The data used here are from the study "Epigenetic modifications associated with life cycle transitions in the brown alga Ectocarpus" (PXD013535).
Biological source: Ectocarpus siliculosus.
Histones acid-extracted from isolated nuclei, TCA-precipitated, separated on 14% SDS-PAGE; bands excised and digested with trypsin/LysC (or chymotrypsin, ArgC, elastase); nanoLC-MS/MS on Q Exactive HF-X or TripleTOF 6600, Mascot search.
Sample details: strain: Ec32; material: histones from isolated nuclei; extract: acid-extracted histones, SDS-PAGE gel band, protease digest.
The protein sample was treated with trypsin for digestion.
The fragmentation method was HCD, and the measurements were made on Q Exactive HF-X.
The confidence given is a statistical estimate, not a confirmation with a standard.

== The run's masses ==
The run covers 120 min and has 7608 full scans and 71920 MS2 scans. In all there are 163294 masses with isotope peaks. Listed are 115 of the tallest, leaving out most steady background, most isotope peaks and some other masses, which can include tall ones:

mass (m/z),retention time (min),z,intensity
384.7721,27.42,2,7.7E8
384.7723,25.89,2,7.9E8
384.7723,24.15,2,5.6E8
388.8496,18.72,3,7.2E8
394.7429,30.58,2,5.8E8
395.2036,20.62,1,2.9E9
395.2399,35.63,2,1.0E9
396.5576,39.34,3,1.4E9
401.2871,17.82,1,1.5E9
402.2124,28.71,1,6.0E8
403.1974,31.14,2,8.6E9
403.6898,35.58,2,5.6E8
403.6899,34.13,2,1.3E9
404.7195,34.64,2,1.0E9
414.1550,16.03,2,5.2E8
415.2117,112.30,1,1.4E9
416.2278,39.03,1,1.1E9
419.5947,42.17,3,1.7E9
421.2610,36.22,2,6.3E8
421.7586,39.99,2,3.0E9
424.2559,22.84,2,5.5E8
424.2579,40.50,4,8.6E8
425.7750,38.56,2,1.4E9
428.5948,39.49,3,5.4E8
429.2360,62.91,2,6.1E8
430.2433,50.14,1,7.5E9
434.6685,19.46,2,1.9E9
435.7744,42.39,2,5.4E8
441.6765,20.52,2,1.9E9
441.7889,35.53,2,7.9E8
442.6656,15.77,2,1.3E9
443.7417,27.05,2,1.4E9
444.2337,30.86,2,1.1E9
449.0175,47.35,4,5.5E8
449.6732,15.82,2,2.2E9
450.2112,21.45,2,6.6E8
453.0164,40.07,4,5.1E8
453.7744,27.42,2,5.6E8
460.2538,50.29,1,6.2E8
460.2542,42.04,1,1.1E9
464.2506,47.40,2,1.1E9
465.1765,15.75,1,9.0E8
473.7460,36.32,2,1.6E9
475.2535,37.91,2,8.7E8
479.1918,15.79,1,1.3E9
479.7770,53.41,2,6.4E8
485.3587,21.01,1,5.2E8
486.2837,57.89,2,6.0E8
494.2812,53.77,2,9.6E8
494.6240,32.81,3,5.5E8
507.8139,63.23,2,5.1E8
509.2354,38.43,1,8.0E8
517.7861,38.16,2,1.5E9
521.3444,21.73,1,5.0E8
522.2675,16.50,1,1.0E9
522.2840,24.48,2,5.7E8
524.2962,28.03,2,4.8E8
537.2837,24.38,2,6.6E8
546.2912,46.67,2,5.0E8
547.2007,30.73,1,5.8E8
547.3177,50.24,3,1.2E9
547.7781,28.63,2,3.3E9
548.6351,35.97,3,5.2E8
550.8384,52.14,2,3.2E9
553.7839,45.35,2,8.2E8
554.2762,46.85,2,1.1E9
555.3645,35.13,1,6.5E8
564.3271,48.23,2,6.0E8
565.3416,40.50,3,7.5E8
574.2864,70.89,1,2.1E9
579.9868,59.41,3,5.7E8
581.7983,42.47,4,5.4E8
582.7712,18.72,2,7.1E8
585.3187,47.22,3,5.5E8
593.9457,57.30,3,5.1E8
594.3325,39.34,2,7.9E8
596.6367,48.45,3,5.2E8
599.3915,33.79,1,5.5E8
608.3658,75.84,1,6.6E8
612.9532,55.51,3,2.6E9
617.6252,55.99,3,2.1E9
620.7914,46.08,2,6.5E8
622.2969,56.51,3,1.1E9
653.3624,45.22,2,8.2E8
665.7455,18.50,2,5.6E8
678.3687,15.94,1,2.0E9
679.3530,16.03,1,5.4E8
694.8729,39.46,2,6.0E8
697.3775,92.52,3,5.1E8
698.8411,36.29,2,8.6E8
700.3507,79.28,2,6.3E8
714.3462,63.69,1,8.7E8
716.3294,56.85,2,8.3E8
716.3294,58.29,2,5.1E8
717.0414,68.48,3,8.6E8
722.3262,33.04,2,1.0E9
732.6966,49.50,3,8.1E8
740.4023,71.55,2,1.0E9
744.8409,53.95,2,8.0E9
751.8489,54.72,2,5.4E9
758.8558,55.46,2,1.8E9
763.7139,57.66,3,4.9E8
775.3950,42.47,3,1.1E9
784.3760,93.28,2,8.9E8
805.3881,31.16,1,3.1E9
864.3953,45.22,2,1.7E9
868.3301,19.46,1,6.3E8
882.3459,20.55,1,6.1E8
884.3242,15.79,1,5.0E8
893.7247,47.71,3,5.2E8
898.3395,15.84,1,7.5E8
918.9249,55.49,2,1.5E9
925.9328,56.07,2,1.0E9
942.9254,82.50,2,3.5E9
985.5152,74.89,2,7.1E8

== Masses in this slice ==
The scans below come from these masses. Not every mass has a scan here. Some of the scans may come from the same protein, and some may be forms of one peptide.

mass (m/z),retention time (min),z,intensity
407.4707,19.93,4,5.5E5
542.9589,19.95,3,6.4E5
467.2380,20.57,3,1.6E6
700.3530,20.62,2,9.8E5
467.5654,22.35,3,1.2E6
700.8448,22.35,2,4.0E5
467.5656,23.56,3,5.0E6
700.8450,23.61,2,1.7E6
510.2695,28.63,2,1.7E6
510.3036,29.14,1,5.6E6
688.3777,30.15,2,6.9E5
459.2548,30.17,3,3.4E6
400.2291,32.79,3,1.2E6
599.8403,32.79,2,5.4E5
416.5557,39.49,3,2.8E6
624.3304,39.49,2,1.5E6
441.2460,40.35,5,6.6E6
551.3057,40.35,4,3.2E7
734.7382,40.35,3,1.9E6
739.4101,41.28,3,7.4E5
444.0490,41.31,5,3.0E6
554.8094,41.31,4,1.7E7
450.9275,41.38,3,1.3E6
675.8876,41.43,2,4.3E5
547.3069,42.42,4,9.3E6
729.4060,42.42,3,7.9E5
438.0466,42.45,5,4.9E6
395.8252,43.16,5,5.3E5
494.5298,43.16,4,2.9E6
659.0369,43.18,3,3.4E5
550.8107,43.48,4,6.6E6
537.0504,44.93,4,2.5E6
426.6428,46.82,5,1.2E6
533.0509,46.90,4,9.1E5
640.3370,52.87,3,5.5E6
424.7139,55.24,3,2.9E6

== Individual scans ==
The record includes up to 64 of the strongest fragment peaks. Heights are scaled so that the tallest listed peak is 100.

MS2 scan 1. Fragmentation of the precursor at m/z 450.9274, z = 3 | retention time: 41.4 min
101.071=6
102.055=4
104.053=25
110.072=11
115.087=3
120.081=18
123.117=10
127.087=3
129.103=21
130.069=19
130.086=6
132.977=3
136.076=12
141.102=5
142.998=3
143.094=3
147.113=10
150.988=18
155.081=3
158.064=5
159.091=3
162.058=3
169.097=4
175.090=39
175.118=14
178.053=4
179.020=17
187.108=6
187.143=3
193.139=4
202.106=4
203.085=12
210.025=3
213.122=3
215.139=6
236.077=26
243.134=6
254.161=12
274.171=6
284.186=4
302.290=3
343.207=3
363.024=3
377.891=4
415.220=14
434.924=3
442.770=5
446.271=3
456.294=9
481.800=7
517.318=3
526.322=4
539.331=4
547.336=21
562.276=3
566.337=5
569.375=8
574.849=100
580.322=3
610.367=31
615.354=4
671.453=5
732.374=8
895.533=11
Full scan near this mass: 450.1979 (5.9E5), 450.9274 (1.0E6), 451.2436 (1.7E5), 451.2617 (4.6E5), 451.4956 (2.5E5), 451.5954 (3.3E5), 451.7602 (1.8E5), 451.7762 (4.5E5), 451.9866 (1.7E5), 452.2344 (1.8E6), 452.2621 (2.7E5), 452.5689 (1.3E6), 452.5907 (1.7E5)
Best hit: MAPRPTQLLRPA, 99%
Peaks accounted for: 574.85: y(10)^2+ | 175.09: a(2) | 610.37: y(11)^2+ | 104.05: imm M | 254.16: int(PR) | 203.09: b(2) | 895.53: y(8) | 456.29: y(4) | 569.38: y(5) | 101.07: imm Q | 187.11: y(2) | 566.34: y(10)-NH3^2+ | 526.32: y(9)^2+ | 169.10: y(2)-H2O | 580.32: int(PRPTQ) | 517.32: y(9)-H2O^2+ | 343.21: y(3)

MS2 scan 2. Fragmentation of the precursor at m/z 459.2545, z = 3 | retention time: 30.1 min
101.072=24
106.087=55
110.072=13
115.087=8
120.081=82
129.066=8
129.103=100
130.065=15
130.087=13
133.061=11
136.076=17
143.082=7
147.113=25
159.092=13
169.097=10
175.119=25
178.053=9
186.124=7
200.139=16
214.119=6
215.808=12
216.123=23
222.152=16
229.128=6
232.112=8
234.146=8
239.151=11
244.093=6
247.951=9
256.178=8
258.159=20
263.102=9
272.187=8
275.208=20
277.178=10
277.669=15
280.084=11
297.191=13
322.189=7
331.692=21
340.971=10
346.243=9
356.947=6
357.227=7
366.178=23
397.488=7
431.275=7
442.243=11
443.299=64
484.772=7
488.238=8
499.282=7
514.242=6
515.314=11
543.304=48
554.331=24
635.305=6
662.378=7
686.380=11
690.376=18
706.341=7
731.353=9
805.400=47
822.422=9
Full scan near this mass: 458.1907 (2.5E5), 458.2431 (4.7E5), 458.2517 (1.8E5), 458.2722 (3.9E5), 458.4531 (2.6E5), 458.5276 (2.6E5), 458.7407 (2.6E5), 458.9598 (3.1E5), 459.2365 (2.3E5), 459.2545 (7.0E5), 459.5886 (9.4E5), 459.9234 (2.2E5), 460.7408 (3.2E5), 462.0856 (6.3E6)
Best hit: VRTWFDQPAKK, 99%
Peaks accounted for: 129.10: y(1)-H2O | 120.08: imm F | 443.30: y(4) | 543.30: b(4) | 805.40: b(6) | 147.11: y(1) | 554.33: y(5)-NH3 | 101.07: imm Q | 275.21: y(2) | 690.38: b(5) | 222.15: y(4)^2+ | 200.14: int(AK) | 277.67: y(5)-NH3^2+ | 297.19: int(PAK) | 130.09: y(1)-NH3 | 159.09: imm W | 239.15: b(2)-NH3 | 686.38: y(6) | 169.10: int(PA) | 346.24: y(3) | 263.10: int(FD) | 256.18: b(2) | 662.38: a(5) | 357.23: b(3) | 244.09: int(DQ)

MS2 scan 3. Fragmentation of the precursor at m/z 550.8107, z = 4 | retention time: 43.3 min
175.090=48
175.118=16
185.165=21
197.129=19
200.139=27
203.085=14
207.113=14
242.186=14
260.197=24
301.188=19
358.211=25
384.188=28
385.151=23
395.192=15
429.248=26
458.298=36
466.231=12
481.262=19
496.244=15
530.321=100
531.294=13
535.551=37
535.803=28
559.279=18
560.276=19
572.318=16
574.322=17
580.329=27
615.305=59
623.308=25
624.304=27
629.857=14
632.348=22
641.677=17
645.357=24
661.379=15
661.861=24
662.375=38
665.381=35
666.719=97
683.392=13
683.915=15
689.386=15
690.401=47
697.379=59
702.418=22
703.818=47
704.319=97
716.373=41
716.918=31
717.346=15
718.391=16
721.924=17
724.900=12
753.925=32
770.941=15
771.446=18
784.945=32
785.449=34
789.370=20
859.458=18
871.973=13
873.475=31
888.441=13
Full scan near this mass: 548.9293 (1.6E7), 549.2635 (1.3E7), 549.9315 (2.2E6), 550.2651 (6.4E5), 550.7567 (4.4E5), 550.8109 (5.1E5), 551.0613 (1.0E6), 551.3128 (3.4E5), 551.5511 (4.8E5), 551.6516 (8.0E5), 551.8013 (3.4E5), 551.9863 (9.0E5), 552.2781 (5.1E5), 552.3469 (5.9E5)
Best hit: unknown

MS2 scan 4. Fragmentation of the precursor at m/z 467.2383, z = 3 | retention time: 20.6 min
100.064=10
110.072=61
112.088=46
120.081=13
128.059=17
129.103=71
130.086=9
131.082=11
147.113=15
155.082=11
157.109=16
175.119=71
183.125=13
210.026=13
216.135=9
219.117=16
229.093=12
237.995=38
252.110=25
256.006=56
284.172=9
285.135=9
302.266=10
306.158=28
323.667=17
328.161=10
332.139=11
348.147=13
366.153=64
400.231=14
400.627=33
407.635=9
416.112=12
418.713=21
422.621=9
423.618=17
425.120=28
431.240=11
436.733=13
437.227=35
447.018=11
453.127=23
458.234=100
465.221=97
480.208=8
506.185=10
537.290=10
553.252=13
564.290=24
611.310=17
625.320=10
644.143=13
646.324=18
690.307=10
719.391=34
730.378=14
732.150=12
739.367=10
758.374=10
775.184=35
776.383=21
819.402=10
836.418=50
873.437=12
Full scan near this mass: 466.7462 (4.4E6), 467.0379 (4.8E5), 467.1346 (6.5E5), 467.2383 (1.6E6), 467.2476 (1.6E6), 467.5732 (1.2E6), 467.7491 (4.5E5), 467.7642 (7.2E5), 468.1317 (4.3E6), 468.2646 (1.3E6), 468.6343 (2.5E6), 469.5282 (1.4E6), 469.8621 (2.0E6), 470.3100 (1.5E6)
Best hit: HNNVVPNGHFHK, 99%
Peaks accounted for: 465.22: b(4) | 129.10: y(1)-H2O | 366.15: b(3) | 110.07: imm H | 836.42: y(7) | 437.23: a(4) | 252.11: b(2) | 564.29: b(5) | 418.71: y(7)^2+ | 147.11: y(1) | 553.25: int(PNGHF) | 120.08: imm F | 431.24: y(3) | 625.32: y(5) | 690.31: int(PNGHFH) | 328.16: int(NNV) | 739.37: y(6) | 284.17: y(2) | 130.09: y(1)-NH3

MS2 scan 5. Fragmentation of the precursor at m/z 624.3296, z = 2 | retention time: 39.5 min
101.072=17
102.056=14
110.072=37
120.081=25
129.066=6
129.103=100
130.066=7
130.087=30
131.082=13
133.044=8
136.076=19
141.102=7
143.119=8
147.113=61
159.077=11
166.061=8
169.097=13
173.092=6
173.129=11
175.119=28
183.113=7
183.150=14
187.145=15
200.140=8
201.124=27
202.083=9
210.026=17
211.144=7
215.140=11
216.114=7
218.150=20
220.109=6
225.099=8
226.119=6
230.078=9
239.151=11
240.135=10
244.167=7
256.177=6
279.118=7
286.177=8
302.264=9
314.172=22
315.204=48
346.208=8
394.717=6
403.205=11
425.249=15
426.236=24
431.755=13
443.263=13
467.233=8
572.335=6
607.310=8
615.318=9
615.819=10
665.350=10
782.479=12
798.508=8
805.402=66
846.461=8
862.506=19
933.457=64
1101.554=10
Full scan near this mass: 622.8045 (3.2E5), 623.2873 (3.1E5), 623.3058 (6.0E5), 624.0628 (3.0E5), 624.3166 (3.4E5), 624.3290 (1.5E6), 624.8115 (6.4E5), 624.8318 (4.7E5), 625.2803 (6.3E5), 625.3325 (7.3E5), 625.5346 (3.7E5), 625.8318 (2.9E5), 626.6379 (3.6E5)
Compared with scan 2, the neutral mass is about 128.10 Da lighter. Shared peaks include scan 2's b(2), b(6) and y(1). Moved by the same mass: scan 2's y(3) to 218.15 (y(2) here), y(4) to 315.20 (y(3) here).
Best hit: VRTWFDQPAK, 99%
Peaks accounted for: 129.10: y(1)-H2O | 805.40: b(6) | 933.46: b(7) | 147.11: y(1) | 315.20: y(3) | 130.09: y(1)-NH3 | 201.12: y(2)-NH3 | 120.08: imm F | 426.24: y(4)-NH3 | 218.15: y(2) | 101.07: imm Q | 425.25: y(4)-H2O | 169.10: int(PA) | 443.26: y(4) | 403.21: b(6)^2+ | 239.15: b(2)-NH3 | 1101.55: b(9) | 615.82: precursor-NH3^2+ | 200.14: y(2)-H2O | 467.23: b(7)^2+ | 141.10: int(PA-CO) | 226.12: int(QP) | 256.18: b(2)

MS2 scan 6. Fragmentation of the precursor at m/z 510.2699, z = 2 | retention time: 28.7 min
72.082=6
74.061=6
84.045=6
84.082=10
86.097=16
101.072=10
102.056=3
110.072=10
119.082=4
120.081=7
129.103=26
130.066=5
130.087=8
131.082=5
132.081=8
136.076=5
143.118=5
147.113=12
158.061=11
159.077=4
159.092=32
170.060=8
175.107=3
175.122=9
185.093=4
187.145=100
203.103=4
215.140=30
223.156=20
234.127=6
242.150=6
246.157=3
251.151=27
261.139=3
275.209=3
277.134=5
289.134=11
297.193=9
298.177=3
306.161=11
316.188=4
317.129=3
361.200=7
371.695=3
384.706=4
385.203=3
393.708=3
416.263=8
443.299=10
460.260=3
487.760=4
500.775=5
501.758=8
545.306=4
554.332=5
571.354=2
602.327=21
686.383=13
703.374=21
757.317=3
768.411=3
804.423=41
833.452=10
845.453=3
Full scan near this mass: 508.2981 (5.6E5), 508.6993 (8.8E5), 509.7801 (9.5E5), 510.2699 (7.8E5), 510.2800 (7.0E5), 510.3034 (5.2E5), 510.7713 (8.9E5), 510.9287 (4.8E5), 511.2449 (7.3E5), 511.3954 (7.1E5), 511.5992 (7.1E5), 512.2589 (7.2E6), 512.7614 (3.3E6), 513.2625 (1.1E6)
Relative to scan 2, this peptide measures about 356.22 Da lighter. The peaks in common include scan 2's y(1), y(2), y(4) and y(6).
Best hit: WFDQPAKK, 95%
Peaks accounted for: 159.09: imm W | 129.10: y(1)-H2O | 686.38: y(6) | 147.11: y(1) | 306.16: a(2) | 101.07: imm Q | 84.08: imm K-NH3 | 833.45: y(7) | 443.30: y(4) | 130.09: y(1)-NH3 | 501.76: precursor-NH3^2+ | 120.08: imm F | 84.05: imm Q-NH3 | 554.33: y(5)-NH3 | 275.21: y(2) | 571.35: y(5)

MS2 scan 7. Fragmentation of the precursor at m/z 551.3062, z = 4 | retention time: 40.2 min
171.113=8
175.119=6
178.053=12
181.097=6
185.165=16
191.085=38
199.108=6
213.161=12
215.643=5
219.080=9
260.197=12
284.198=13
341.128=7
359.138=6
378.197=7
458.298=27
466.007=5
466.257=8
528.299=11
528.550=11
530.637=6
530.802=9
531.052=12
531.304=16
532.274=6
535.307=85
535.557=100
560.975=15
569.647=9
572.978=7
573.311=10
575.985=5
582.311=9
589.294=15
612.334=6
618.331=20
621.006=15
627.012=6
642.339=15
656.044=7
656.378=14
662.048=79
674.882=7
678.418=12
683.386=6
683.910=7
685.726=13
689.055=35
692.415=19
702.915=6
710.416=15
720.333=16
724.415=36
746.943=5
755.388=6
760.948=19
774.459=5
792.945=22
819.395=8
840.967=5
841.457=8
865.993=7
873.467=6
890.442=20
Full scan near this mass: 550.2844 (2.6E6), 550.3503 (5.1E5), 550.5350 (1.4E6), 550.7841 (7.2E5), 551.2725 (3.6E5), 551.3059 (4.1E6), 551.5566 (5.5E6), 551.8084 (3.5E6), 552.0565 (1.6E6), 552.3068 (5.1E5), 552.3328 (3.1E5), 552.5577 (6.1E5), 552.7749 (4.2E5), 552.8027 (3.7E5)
Best hit: M(ox)APRPTQLLRPAVHC(cam)PTIK, 99%
Peaks accounted for: 535.56: precursor-CH4SO^4+ 13C | 535.31: precursor-CH4SO^4+ | 662.05: y(17)^3+ | 191.09: a(2) | 724.42: b(13)^2+ | 458.30: y(4) | 792.95: b(14)^2+ | 618.33: y(5) | 685.73: y(18)^3+ | 260.20: y(2) | 582.31: b(15)^3+ | 219.08: b(2) | 865.99: y(15)^2+ | 378.20: y(6)^2+ | 341.13: int(C(cam)PT-H2O) | 674.88: b(12)^2+ | 359.14: int(C(cam)PT) | 702.92: y(12)^2+ | 755.39: y(6)

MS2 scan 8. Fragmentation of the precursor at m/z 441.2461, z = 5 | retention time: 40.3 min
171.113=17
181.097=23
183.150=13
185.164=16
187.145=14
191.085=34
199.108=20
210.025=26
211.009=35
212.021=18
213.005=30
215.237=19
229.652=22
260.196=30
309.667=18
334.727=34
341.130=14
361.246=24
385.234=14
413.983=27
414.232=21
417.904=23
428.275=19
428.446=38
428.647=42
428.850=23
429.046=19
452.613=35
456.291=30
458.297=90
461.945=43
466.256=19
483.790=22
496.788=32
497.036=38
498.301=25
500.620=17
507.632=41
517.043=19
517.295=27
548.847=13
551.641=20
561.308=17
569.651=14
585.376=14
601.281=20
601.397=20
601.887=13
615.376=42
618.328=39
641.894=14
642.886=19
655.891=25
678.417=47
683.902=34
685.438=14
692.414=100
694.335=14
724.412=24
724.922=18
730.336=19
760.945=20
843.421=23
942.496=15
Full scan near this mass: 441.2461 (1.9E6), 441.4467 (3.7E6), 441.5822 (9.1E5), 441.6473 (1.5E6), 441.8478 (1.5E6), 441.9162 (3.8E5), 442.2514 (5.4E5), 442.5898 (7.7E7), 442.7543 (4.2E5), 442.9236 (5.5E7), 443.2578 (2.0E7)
Same neutral mass as scan 7, in a different charge state and at about the same time. The peaks in common include scan 7's b(13)^2+, y(2), y(4) and y(5).
Best hit: M(ox)APRPTQLLRPAVHC(cam)PTIK, 90%
Peaks accounted for: 458.30: y(4) | 428.65: precursor-CH4SO^5+ 13C | 618.33: y(5) | 428.45: precursor-CH4SO^5+ | 191.09: a(2) | 260.20: y(2) | 361.25: y(3) | 724.41: b(13)^2+ | 428.85: precursor-CH4SO^5+ 13C2 | 229.65: y(4)^2+ | 429.05: precursor-CH4SO^5+ 13C3 | 309.67: y(5)^2+

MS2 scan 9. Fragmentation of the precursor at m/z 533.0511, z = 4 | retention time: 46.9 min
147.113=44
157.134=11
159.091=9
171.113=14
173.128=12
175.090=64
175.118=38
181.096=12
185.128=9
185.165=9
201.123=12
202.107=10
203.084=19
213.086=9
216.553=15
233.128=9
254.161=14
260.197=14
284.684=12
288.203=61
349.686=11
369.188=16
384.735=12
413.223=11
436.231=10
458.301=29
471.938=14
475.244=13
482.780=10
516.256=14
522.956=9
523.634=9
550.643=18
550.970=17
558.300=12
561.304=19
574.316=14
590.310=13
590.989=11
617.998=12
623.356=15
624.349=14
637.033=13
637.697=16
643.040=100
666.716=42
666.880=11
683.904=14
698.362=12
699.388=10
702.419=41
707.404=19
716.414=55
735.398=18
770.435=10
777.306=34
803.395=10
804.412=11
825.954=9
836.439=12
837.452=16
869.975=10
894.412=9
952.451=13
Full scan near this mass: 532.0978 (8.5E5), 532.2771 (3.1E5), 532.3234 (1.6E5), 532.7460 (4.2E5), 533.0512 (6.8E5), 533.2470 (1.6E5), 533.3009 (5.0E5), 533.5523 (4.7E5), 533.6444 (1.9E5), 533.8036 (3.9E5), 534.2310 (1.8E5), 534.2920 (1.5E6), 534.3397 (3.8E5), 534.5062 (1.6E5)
Best hit: MAPRPTQLLRPAVHCPTIK, 99%
Peaks accounted for: 643.04: y(17)^3+ | 175.09: a(2) | 716.41: b(13)^2+ | 147.11: y(1) | 666.72: y(18)^3+ | 458.30: y(4) | 561.30: y(5) | 203.08: b(2) | 707.40: b(13)-H2O^2+ | 574.32: b(10)-NH3^2+ | 254.16: int(PR) | 171.11: int(AV) | 260.20: y(2) | 698.36: y(6) | 836.44: b(15)^2+ | 666.88: b(12)^2+ | 349.69: y(6)^2+ | 523.63: b(14)^3+

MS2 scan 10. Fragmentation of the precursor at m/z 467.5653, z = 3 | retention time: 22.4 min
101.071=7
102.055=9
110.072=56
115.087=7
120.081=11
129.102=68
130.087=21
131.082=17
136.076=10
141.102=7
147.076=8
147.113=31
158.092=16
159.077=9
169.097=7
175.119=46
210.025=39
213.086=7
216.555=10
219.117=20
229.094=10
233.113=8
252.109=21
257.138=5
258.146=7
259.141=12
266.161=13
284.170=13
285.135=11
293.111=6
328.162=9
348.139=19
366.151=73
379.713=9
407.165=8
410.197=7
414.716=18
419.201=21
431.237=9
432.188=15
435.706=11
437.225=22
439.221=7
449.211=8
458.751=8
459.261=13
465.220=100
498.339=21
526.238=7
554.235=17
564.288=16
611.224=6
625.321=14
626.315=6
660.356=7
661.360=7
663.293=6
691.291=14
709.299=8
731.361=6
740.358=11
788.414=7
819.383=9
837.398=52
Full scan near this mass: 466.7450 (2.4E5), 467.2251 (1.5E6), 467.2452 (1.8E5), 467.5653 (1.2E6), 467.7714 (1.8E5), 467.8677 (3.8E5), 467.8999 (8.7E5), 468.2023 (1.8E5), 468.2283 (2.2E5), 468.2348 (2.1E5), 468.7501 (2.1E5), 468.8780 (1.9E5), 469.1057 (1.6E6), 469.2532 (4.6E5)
Against scan 4, this peptide measures about 0.98 Da heavier. Recurring here: that scan's b(2), b(3), b(4), b(5), y(1), y(2), y(3) and y(5). Moved by the same mass, divided by the ion's charge: scan 4's y(6) to 740.36, y(7) to 837.40, y(7)^2+ to 419.20.
Best hit: HNNVVPN(deam)GHFHK, 98%
Peaks accounted for: 465.22: b(4) | 366.15: b(3) | 129.10: y(1)-H2O | 110.07: imm H | 837.40: y(7) | 147.11: y(1) | 437.23: a(4) | 419.20: y(7)^2+ | 130.09: y(1)-NH3 | 252.11: b(2) | 348.14: b(3)-H2O | 554.24: int(PN(deam)GHF) | 564.29: b(5) | 625.32: y(5) | 691.29: int(PN(deam)GHFH) | 284.17: y(2) | 266.16: y(2)-H2O | 120.08: imm F | 285.14: int(HF) | 740.36: y(6) | 229.09: int(NN) | 328.16: int(NNV) | 431.24: y(3) | 233.11: b(4)^2+ | 407.17: int(PN(deam)GH) | 213.09: int(PN(deam)) | 257.14: int(HF-CO)

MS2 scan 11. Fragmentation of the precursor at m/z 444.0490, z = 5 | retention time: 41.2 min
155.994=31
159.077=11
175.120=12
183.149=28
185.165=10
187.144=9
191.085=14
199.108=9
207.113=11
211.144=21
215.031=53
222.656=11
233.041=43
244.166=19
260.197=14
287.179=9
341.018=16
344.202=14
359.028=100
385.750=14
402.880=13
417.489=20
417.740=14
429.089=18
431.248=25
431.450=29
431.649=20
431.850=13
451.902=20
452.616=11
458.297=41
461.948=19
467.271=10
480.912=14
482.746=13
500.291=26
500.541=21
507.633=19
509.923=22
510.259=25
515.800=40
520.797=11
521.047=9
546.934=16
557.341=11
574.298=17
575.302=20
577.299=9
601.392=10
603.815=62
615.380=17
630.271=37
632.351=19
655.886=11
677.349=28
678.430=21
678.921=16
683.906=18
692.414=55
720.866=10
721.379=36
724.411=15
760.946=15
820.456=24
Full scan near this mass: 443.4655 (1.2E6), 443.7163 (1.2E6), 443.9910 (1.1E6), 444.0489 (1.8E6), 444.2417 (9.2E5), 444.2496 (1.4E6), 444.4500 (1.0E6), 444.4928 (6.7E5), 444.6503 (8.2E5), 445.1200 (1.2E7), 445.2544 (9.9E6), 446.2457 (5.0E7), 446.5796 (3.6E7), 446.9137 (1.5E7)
Best hit: none found

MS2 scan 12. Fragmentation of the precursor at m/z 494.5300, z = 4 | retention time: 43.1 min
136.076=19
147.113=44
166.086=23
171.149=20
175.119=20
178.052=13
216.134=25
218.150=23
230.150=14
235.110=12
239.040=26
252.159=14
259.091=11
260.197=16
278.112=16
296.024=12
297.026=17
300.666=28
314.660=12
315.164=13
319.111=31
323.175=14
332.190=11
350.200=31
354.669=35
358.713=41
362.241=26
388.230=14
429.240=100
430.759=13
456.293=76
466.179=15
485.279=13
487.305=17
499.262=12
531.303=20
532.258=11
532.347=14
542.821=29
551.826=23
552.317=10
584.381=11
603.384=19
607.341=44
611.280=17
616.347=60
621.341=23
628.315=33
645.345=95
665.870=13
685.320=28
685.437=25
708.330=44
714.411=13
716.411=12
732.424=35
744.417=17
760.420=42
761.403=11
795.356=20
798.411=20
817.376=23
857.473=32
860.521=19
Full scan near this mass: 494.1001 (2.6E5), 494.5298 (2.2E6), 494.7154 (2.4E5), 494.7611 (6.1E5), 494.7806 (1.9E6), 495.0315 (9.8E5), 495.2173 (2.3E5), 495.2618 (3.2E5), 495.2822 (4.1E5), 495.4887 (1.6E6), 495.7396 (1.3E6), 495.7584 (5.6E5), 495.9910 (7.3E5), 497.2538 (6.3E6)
Best hit: LGRGFNVEELKEAGISKK, 99%
Peaks accounted for: 645.35: b(6) | 616.35: y(11)^2+ | 147.11: y(1) | 607.34: y(11)-H2O^2+ | 732.42: y(7) | 628.32: b(6)-NH3 | 542.82: y(10)-H2O^2+ | 362.24: y(3) | 551.83: y(10)^2+ | 621.34: y(17)^3+ | 531.30: b(5) | 603.38: y(6) | 860.52: y(8) | 744.42: b(7) | 487.31: y(9)^2+ | 323.18: b(6)^2+ | 532.35: y(5) | 714.41: y(7)-H2O | 430.76: y(8)^2+ | 314.66: b(6)-NH3^2+

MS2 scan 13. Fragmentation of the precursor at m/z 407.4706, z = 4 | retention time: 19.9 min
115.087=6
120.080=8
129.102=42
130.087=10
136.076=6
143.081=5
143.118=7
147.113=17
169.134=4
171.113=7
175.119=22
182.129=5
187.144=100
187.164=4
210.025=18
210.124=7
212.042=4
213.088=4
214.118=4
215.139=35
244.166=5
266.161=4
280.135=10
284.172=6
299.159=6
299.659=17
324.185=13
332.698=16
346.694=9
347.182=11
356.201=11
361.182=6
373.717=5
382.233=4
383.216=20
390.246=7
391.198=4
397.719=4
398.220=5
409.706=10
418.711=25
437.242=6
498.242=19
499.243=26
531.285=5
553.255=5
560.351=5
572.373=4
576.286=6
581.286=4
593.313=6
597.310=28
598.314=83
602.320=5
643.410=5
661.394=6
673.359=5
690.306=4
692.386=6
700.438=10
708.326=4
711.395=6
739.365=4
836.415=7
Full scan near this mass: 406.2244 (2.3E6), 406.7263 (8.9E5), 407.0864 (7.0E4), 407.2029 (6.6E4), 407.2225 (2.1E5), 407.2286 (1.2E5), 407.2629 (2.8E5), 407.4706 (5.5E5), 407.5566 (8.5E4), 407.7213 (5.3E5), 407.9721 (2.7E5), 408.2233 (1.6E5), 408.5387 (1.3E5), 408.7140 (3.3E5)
Compared with scan 4, the neutral mass is about 227.16 Da heavier. The peaks in common include that scan's y(1), y(2), y(6), y(7) and y(7)^2+. Moved by the same mass: that scan's b(3) to 593.31 (b(5) here), b(4) to 692.39 (b(6) here).
Best hit: VKHNNVVPNGHFHK, 90%
Peaks accounted for: 129.10: y(1)-H2O | 418.71: y(7)^2+ | 147.11: y(1) | 130.09: y(1)-NH3 | 346.69: b(6)^2+ | 120.08: imm F | 836.42: y(7) | 284.17: y(2) | 576.29: b(5)-NH3 | 692.39: b(6) | 593.31: b(5) | 739.37: y(6) | 266.16: y(2)-H2O

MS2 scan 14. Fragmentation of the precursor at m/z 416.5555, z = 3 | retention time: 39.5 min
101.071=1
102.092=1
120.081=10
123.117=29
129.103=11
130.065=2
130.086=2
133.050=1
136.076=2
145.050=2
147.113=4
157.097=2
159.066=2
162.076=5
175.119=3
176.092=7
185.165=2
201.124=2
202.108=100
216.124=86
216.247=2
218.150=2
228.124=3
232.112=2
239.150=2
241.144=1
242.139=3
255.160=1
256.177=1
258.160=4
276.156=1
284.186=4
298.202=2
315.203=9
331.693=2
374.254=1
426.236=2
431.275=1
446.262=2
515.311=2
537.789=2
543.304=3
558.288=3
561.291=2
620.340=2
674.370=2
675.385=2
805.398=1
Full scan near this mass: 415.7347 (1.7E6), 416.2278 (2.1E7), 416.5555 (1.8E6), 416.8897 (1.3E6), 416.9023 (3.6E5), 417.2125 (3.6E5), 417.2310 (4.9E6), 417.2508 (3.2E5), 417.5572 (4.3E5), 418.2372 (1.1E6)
Same neutral mass as scan 5, in a different charge state and at about the same time. Shared peaks include that scan's b(2), b(6), y(1), y(2) and y(3).
Best hit: VRTWFDQPAK, 90%
Peaks accounted for: 129.10: y(1)-H2O | 120.08: imm F | 315.20: y(3) | 147.11: y(1) | 543.30: b(4) | 558.29: y(5) | 426.24: y(4)-NH3 | 239.15: b(2)-NH3 | 218.15: y(2) | 130.09: y(1)-NH3 | 201.12: y(2)-NH3 | 515.31: a(4) | 101.07: imm Q | 256.18: b(2) | 805.40: b(6)

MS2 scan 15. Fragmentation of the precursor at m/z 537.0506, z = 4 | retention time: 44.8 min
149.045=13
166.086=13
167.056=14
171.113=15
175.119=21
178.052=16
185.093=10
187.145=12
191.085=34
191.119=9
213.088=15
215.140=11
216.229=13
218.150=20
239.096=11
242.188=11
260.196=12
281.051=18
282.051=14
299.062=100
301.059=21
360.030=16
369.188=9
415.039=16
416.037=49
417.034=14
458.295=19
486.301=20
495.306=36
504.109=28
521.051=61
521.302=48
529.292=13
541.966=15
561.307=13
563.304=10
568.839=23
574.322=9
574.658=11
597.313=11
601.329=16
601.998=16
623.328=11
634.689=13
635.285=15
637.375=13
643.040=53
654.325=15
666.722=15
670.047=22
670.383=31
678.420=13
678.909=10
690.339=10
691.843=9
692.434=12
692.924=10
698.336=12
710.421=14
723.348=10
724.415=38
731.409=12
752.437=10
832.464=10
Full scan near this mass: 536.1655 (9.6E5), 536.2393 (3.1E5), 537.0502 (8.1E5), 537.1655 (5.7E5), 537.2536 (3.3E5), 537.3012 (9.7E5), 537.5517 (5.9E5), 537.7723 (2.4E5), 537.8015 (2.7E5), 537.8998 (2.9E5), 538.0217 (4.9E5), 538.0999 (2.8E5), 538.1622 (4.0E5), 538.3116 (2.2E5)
Best hit: none found

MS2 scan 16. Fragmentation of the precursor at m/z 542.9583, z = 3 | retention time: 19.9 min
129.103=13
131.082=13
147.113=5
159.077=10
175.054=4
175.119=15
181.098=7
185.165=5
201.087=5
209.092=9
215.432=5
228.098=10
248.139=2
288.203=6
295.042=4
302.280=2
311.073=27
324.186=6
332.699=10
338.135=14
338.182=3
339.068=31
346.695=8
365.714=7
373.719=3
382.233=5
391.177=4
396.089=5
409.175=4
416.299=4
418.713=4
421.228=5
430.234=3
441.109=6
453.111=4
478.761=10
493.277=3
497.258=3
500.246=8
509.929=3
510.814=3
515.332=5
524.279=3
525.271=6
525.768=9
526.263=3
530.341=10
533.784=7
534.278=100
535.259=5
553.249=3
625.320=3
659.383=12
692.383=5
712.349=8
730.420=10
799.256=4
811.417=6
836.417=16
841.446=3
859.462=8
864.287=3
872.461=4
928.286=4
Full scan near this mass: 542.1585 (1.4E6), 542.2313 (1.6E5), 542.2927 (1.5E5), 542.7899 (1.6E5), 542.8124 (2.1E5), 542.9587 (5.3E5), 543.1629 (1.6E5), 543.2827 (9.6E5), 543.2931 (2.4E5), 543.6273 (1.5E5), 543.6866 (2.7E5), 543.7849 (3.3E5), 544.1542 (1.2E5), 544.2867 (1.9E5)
Same neutral mass as scan 13, at another charge and at about the same time. Shared peaks include that scan's b(6), b(6)^2+, y(1), y(7) and y(7)^2+.
Best hit: VKHNNVVPNGHFHK, 90%
Peaks accounted for: 836.42: y(7) | 129.10: y(1)-H2O | 346.70: b(6)^2+ | 692.38: b(6) | 147.11: y(1) | 418.71: y(7)^2+ | 625.32: y(5) | 338.18: b(6)-NH3^2+
Probably co-isolated: QPEAENKIR, 2+, precursor 542.79. Ions: 175.12: y(1) | 288.20: y(2) | 416.30: y(3) | 530.34: y(4) | 659.38: y(5) | 730.42: y(6) | 859.46: y(7)

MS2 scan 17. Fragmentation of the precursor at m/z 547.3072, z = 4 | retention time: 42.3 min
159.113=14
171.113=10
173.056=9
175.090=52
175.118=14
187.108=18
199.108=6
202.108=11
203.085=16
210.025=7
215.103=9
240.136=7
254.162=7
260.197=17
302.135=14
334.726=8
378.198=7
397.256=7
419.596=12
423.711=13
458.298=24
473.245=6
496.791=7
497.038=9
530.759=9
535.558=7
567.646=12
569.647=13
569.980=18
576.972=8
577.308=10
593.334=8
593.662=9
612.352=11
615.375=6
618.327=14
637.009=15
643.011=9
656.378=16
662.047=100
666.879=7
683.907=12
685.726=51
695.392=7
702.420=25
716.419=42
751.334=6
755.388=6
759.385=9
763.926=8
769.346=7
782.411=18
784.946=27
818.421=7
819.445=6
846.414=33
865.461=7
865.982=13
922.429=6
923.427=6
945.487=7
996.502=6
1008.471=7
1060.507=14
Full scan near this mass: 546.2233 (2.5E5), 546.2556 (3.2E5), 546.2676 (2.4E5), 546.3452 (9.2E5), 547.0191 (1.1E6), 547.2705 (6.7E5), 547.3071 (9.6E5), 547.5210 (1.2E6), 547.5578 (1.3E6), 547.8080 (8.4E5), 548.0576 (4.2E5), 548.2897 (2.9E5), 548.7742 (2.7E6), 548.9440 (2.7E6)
Against scan 9, the neutral mass is about 57.02 Da heavier. Shared peaks include that scan's b(2), b(12)^2+, b(13)^2+, y(2) and y(4). Moved by the same mass, divided by the ion's charge: scan 9's y(5) to 618.33, y(6) to 755.39, y(6)^2+ to 378.20, y(17)^3+ to 662.05, y(18)^3+ to 685.73.
Best hit: MAPRPTQLLRPAVHC(cam)PTIK, 99%
Peaks accounted for: 662.05: y(17)^3+ | 175.09: a(2) | 685.73: y(18)^3+ | 716.42: b(13)^2+ | 784.95: b(14)^2+ | 458.30: y(4) | 260.20: y(2) | 203.09: b(2) | 618.33: y(5) | 865.98: y(15)^2+ | 171.11: int(AV) | 577.31: b(15)^3+ 13C | 497.04: y(17)^4+ 13C | 643.01: b(17)^3+ | 576.97: b(15)^3+ | 496.79: y(17)^4+ | 666.88: b(12)^2+ | 378.20: y(6)^2+ | 254.16: int(PR) | 199.11: int(PT) | 755.39: y(6)

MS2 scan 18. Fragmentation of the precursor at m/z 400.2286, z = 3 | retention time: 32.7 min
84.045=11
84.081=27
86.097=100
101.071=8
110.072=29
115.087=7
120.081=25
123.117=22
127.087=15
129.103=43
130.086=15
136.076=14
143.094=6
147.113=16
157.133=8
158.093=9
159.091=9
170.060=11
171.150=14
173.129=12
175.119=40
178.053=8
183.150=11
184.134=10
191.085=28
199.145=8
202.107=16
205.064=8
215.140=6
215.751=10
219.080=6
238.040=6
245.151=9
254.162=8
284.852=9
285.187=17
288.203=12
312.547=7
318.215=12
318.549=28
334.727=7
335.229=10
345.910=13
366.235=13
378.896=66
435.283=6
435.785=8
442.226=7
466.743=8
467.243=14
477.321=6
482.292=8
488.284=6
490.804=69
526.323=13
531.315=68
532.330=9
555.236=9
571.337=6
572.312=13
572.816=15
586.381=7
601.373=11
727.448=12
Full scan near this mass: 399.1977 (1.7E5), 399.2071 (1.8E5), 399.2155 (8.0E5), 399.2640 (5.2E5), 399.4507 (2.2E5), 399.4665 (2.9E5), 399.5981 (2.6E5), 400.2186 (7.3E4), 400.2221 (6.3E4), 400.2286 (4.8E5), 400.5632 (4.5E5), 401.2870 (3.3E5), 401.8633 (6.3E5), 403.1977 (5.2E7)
Best hit: M(ox)APRPTQLLR, 98%
Peaks accounted for: 86.10: imm L/I | 490.80: y(8)^2+ | 378.90: precursor-CH4SO^3+ | 175.12: y(1) | 191.09: a(2) | 526.32: y(9)^2+ | 288.20: y(2) | 727.45: y(6) | 84.05: imm Q-NH3 | 158.09: y(1)-NH3 | 101.07: imm Q | 482.29: y(8)-NH3^2+ | 219.08: b(2)

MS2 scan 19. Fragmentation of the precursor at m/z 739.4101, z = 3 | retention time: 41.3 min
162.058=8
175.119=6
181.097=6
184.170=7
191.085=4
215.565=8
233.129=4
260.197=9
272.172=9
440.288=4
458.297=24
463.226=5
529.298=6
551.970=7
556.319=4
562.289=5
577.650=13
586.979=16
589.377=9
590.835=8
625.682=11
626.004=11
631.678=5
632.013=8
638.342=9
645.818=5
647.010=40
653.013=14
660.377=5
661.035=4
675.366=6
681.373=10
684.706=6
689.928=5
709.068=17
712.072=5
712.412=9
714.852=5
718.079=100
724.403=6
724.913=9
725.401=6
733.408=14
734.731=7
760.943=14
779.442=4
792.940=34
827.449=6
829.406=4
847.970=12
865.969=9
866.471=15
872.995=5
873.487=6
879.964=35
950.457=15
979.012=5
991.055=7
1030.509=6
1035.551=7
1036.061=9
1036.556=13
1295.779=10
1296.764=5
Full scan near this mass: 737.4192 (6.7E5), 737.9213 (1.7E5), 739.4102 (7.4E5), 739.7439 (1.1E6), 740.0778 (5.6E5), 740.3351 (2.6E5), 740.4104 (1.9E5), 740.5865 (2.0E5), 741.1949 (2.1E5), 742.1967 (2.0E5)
Best hit: M(ox)APRPTQLLRPAVHC(pam)PTIK, 40%; anything else, 60%
Peaks accounted for: 718.08: precursor-CH4SO^3+ | 879.96: b(15)^2+ | 792.94: b(14)^2+ | 458.30: y(4) | 733.41: precursor-H2O^3+ | 1036.56: y(9) | 260.20: y(2) | 1036.06: b(18)^2+ 13C | 590.84: b(10)^2+ | 1035.55: b(18)^2+ | 991.06: y(17)-NH3^2+ | 724.40: b(13)^2+ | 979.01: b(17)^2+ | 873.00: y(15)^2+ | 440.29: y(4)-H2O | 191.09: a(2)

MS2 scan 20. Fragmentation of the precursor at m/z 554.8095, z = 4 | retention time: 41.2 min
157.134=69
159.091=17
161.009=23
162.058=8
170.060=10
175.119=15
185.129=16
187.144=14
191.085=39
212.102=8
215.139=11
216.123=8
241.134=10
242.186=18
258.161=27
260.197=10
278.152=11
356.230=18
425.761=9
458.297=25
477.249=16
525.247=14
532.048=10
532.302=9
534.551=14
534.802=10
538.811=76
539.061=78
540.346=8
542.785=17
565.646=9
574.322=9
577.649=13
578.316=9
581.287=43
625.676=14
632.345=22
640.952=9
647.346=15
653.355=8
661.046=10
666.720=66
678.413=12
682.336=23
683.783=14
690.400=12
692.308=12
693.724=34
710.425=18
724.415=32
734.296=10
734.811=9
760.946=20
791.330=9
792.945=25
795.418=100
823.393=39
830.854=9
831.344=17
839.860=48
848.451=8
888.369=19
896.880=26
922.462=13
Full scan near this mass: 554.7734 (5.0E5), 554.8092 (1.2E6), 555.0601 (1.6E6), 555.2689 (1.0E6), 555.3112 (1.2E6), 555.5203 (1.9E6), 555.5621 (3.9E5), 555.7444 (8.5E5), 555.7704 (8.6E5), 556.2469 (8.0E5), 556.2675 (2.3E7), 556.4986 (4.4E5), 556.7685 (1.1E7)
Best hit: M(ox)APRPTQLLRPAVHC(pam)PTIK, 40%; anything else, 60%
Peaks accounted for: 539.06: precursor-CH4SO^4+ 13C | 538.81: precursor-CH4SO^4+ | 666.72: y(17)^3+ | 191.09: a(2) | 724.42: b(13)^2+ | 792.95: b(14)^2+ | 458.30: y(4) | 632.35: y(5) | 242.19: y(2)-H2O | 690.40: y(18)^3+ | 260.20: y(2)

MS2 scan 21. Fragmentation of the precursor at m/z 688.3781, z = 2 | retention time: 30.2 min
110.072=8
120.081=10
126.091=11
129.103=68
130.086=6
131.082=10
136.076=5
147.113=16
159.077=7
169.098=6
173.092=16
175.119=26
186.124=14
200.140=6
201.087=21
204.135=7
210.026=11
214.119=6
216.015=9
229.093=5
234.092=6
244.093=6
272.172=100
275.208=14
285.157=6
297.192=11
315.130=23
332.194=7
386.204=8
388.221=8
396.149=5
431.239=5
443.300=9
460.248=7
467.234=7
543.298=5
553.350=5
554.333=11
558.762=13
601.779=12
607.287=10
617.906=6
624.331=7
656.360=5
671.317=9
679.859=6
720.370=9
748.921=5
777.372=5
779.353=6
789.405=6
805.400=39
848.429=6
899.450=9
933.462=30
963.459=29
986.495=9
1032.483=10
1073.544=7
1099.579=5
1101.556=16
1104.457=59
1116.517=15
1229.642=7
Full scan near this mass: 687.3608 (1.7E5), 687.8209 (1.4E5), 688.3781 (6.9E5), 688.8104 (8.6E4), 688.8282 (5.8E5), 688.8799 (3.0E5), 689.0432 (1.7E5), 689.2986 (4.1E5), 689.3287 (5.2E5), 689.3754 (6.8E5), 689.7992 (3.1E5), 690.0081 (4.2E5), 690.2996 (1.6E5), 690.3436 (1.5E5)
Same neutral mass as scan 2, in a different charge state and at about the same time. Recurring here: that scan's b(4), b(6), y(1), y(2) and y(4).
Best hit: VRTWFDQPAKK, 99%
Peaks accounted for: 129.10: y(1)-H2O | 805.40: b(6) | 933.46: b(7) | 1101.56: b(9) | 147.11: y(1) | 275.21: y(2) | 554.33: y(5)-NH3 | 297.19: int(PAK) | 120.08: imm F | 443.30: y(4) | 467.23: b(7)^2+ | 1229.64: b(10) | 130.09: y(1)-NH3 | 679.86: precursor-NH3^2+ | 543.30: b(4)

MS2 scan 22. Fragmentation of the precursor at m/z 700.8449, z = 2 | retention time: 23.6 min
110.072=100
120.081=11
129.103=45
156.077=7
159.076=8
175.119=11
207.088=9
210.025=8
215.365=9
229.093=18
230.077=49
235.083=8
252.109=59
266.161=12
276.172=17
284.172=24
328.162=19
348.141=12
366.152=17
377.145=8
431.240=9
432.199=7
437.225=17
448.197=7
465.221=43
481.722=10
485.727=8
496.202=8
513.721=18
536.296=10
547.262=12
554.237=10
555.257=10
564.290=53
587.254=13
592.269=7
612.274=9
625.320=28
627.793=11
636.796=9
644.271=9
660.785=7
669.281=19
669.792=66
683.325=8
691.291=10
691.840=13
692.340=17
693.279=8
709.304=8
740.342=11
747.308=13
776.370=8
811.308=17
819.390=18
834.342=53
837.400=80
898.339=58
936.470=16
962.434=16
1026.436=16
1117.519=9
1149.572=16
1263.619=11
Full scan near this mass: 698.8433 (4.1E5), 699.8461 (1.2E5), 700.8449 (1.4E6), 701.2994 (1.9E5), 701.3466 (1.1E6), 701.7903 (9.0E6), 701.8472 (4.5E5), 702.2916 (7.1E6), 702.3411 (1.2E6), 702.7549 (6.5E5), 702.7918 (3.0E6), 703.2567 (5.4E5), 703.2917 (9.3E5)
The same neutral mass as scan 10, at another charge. The peaks in common include that scan's b(3), b(4), b(5), y(2), y(3), y(5), y(6) and y(7).
Best hit: HNNVVPN(deam)GHFHK, 99%
Peaks accounted for: 110.07: imm H | 837.40: y(7) | 252.11: b(2) | 564.29: b(5) | 129.10: y(1)-H2O | 465.22: b(4) | 625.32: y(5) | 284.17: y(2) | 328.16: int(NNV) | 229.09: int(NN) | 692.34: precursor-H2O^2+ 13C | 437.23: a(4) | 366.15: b(3) | 1149.57: y(10) | 936.47: y(8) | 691.84: precursor-H2O^2+ | 266.16: y(2)-H2O | 547.26: b(5)-NH3 | 348.14: b(3)-H2O | 740.34: y(6) | 120.08: imm F | 627.79: b(11)^2+ | 1263.62: y(11) | 691.29: int(PN(deam)GHFH) | 536.30: a(5) | 554.24: int(PN(deam)GHF) | 1117.52: b(10) | 431.24: y(3) | 776.37: b(7) | 485.73: b(9)^2+ | 235.08: b(2)-NH3 | 448.20: b(4)-NH3

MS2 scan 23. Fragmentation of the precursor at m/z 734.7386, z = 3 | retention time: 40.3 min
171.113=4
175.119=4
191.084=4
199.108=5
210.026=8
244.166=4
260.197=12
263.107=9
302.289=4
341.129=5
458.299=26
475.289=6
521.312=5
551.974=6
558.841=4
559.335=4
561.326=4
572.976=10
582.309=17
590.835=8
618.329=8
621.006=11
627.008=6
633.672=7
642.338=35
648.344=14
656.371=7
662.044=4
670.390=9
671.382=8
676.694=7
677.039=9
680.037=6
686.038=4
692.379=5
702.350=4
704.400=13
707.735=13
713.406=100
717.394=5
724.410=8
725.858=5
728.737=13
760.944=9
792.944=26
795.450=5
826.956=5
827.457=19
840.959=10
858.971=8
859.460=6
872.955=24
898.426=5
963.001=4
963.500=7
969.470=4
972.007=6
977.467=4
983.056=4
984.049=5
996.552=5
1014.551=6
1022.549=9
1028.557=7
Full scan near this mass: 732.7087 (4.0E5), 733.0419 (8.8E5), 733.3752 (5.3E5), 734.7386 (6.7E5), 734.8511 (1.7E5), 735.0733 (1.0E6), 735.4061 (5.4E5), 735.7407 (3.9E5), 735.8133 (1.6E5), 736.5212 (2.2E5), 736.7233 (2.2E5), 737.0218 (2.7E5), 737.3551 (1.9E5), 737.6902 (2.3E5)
The same neutral mass as scan 8, at another charge and at about the same time. The peaks in common include scan 8's b(13)^2+, y(2), y(4) and y(5).
Best hit: M(ox)APRPTQLLRPAVHC(cam)PTIK, 90%
Peaks accounted for: 713.41: precursor-CH4SO^3+ | 458.30: y(4) | 792.94: b(14)^2+ | 872.96: b(15)^2+ | 728.74: precursor-H2O^3+ | 260.20: y(2) | 1022.55: y(9) | 590.84: b(10)^2+ | 618.33: y(5) | 724.41: b(13)^2+ | 1028.56: b(18)^2+ | 963.50: b(17)-NH3^2+ | 972.01: b(17)^2+ | 984.05: y(17)-NH3^2+ | 662.04: y(17)^3+ | 963.00: b(17)-H2O^2+ | 191.08: a(2)

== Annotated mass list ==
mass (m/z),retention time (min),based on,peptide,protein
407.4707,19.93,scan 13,VKHNNVVPNGHFHK,60S ribosomal protein L13 (D7G7K6)
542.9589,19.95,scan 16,VKHNNVVPNGHFHK,60S ribosomal protein L13 (D7G7K6)
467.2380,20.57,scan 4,HNNVVPNGHFHK,60S ribosomal protein L13 (D7G7K6)
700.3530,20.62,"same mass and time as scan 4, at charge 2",HNNVVPNGHFHK,60S ribosomal protein L13 (D7G7K6)
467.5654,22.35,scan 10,HNNVVPN(deam)GHFHK,60S ribosomal protein L13 (D7G7K6)
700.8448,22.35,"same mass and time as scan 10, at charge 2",HNNVVPN(deam)GHFHK,60S ribosomal protein L13 (D7G7K6)
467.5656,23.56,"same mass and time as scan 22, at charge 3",HNNVVPN(deam)GHFHK,60S ribosomal protein L13 (D7G7K6)
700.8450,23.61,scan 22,HNNVVPN(deam)GHFHK,60S ribosomal protein L13 (D7G7K6)
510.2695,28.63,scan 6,WFDQPAKK,60S ribosomal protein L13 (D7G7K6)
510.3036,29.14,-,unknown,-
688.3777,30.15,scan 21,VRTWFDQPAKK,60S ribosomal protein L13 (D7G7K6)
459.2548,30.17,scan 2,VRTWFDQPAKK,60S ribosomal protein L13 (D7G7K6)
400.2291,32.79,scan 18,M(ox)APRPTQLLR,60S ribosomal protein L13 (D7G7K6)
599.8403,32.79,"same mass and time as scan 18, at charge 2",M(ox)APRPTQLLR,60S ribosomal protein L13 (D7G7K6)
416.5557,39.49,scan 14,VRTWFDQPAK,60S ribosomal protein L13 (D7G7K6)
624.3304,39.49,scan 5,VRTWFDQPAK,60S ribosomal protein L13 (D7G7K6)
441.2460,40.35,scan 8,M(ox)APRPTQLLRPAVHC(cam)PTIK,60S ribosomal protein L13 (D7G7K6)
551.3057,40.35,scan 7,M(ox)APRPTQLLRPAVHC(cam)PTIK,60S ribosomal protein L13 (D7G7K6)
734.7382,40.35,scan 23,M(ox)APRPTQLLRPAVHC(cam)PTIK,60S ribosomal protein L13 (D7G7K6)
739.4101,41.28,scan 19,M(ox)APRPTQLLRPAVHC(pam)PTIK (only a guess),"60S ribosomal protein L13 (D7G7K6), if the peptide is right"
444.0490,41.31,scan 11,unknown,-
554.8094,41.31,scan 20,M(ox)APRPTQLLRPAVHC(pam)PTIK (only a guess),"60S ribosomal protein L13 (D7G7K6), if the peptide is right"
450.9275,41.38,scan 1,MAPRPTQLLRPA,60S ribosomal protein L13 (D7G7K6)
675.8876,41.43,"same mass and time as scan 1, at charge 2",MAPRPTQLLRPA,60S ribosomal protein L13 (D7G7K6)
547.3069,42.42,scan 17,MAPRPTQLLRPAVHC(cam)PTIK,60S ribosomal protein L13 (D7G7K6)
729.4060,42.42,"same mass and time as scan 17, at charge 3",MAPRPTQLLRPAVHC(cam)PTIK,60S ribosomal protein L13 (D7G7K6)
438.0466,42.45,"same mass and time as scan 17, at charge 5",MAPRPTQLLRPAVHC(cam)PTIK,60S ribosomal protein L13 (D7G7K6)
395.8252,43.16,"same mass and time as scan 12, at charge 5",LGRGFNVEELKEAGISKK,60S ribosomal protein L13 (D7G7K6)
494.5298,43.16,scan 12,LGRGFNVEELKEAGISKK,60S ribosomal protein L13 (D7G7K6)
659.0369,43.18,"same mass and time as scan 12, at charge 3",LGRGFNVEELKEAGISKK,60S ribosomal protein L13 (D7G7K6)
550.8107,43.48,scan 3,unknown,-
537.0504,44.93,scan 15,unknown,-
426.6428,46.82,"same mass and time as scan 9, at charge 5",MAPRPTQLLRPAVHCPTIK,60S ribosomal protein L13 (D7G7K6)
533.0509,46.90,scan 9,MAPRPTQLLRPAVHCPTIK,60S ribosomal protein L13 (D7G7K6)
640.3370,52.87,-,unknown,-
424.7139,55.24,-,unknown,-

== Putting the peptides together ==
- Scans 1, 2, 4, 5, 6, 7, 8, 9, 10, 12, 13, 14, 16, 17, 18, 21, 22 and 23: 9 peptides of 60S ribosomal protein L13 (Esi_0084_0036, D7G7K6). These scans cover residues 2-15, 21-31, 45-63 and 70-87 of its 204 residues. Scans 19 and 20 may belong here too.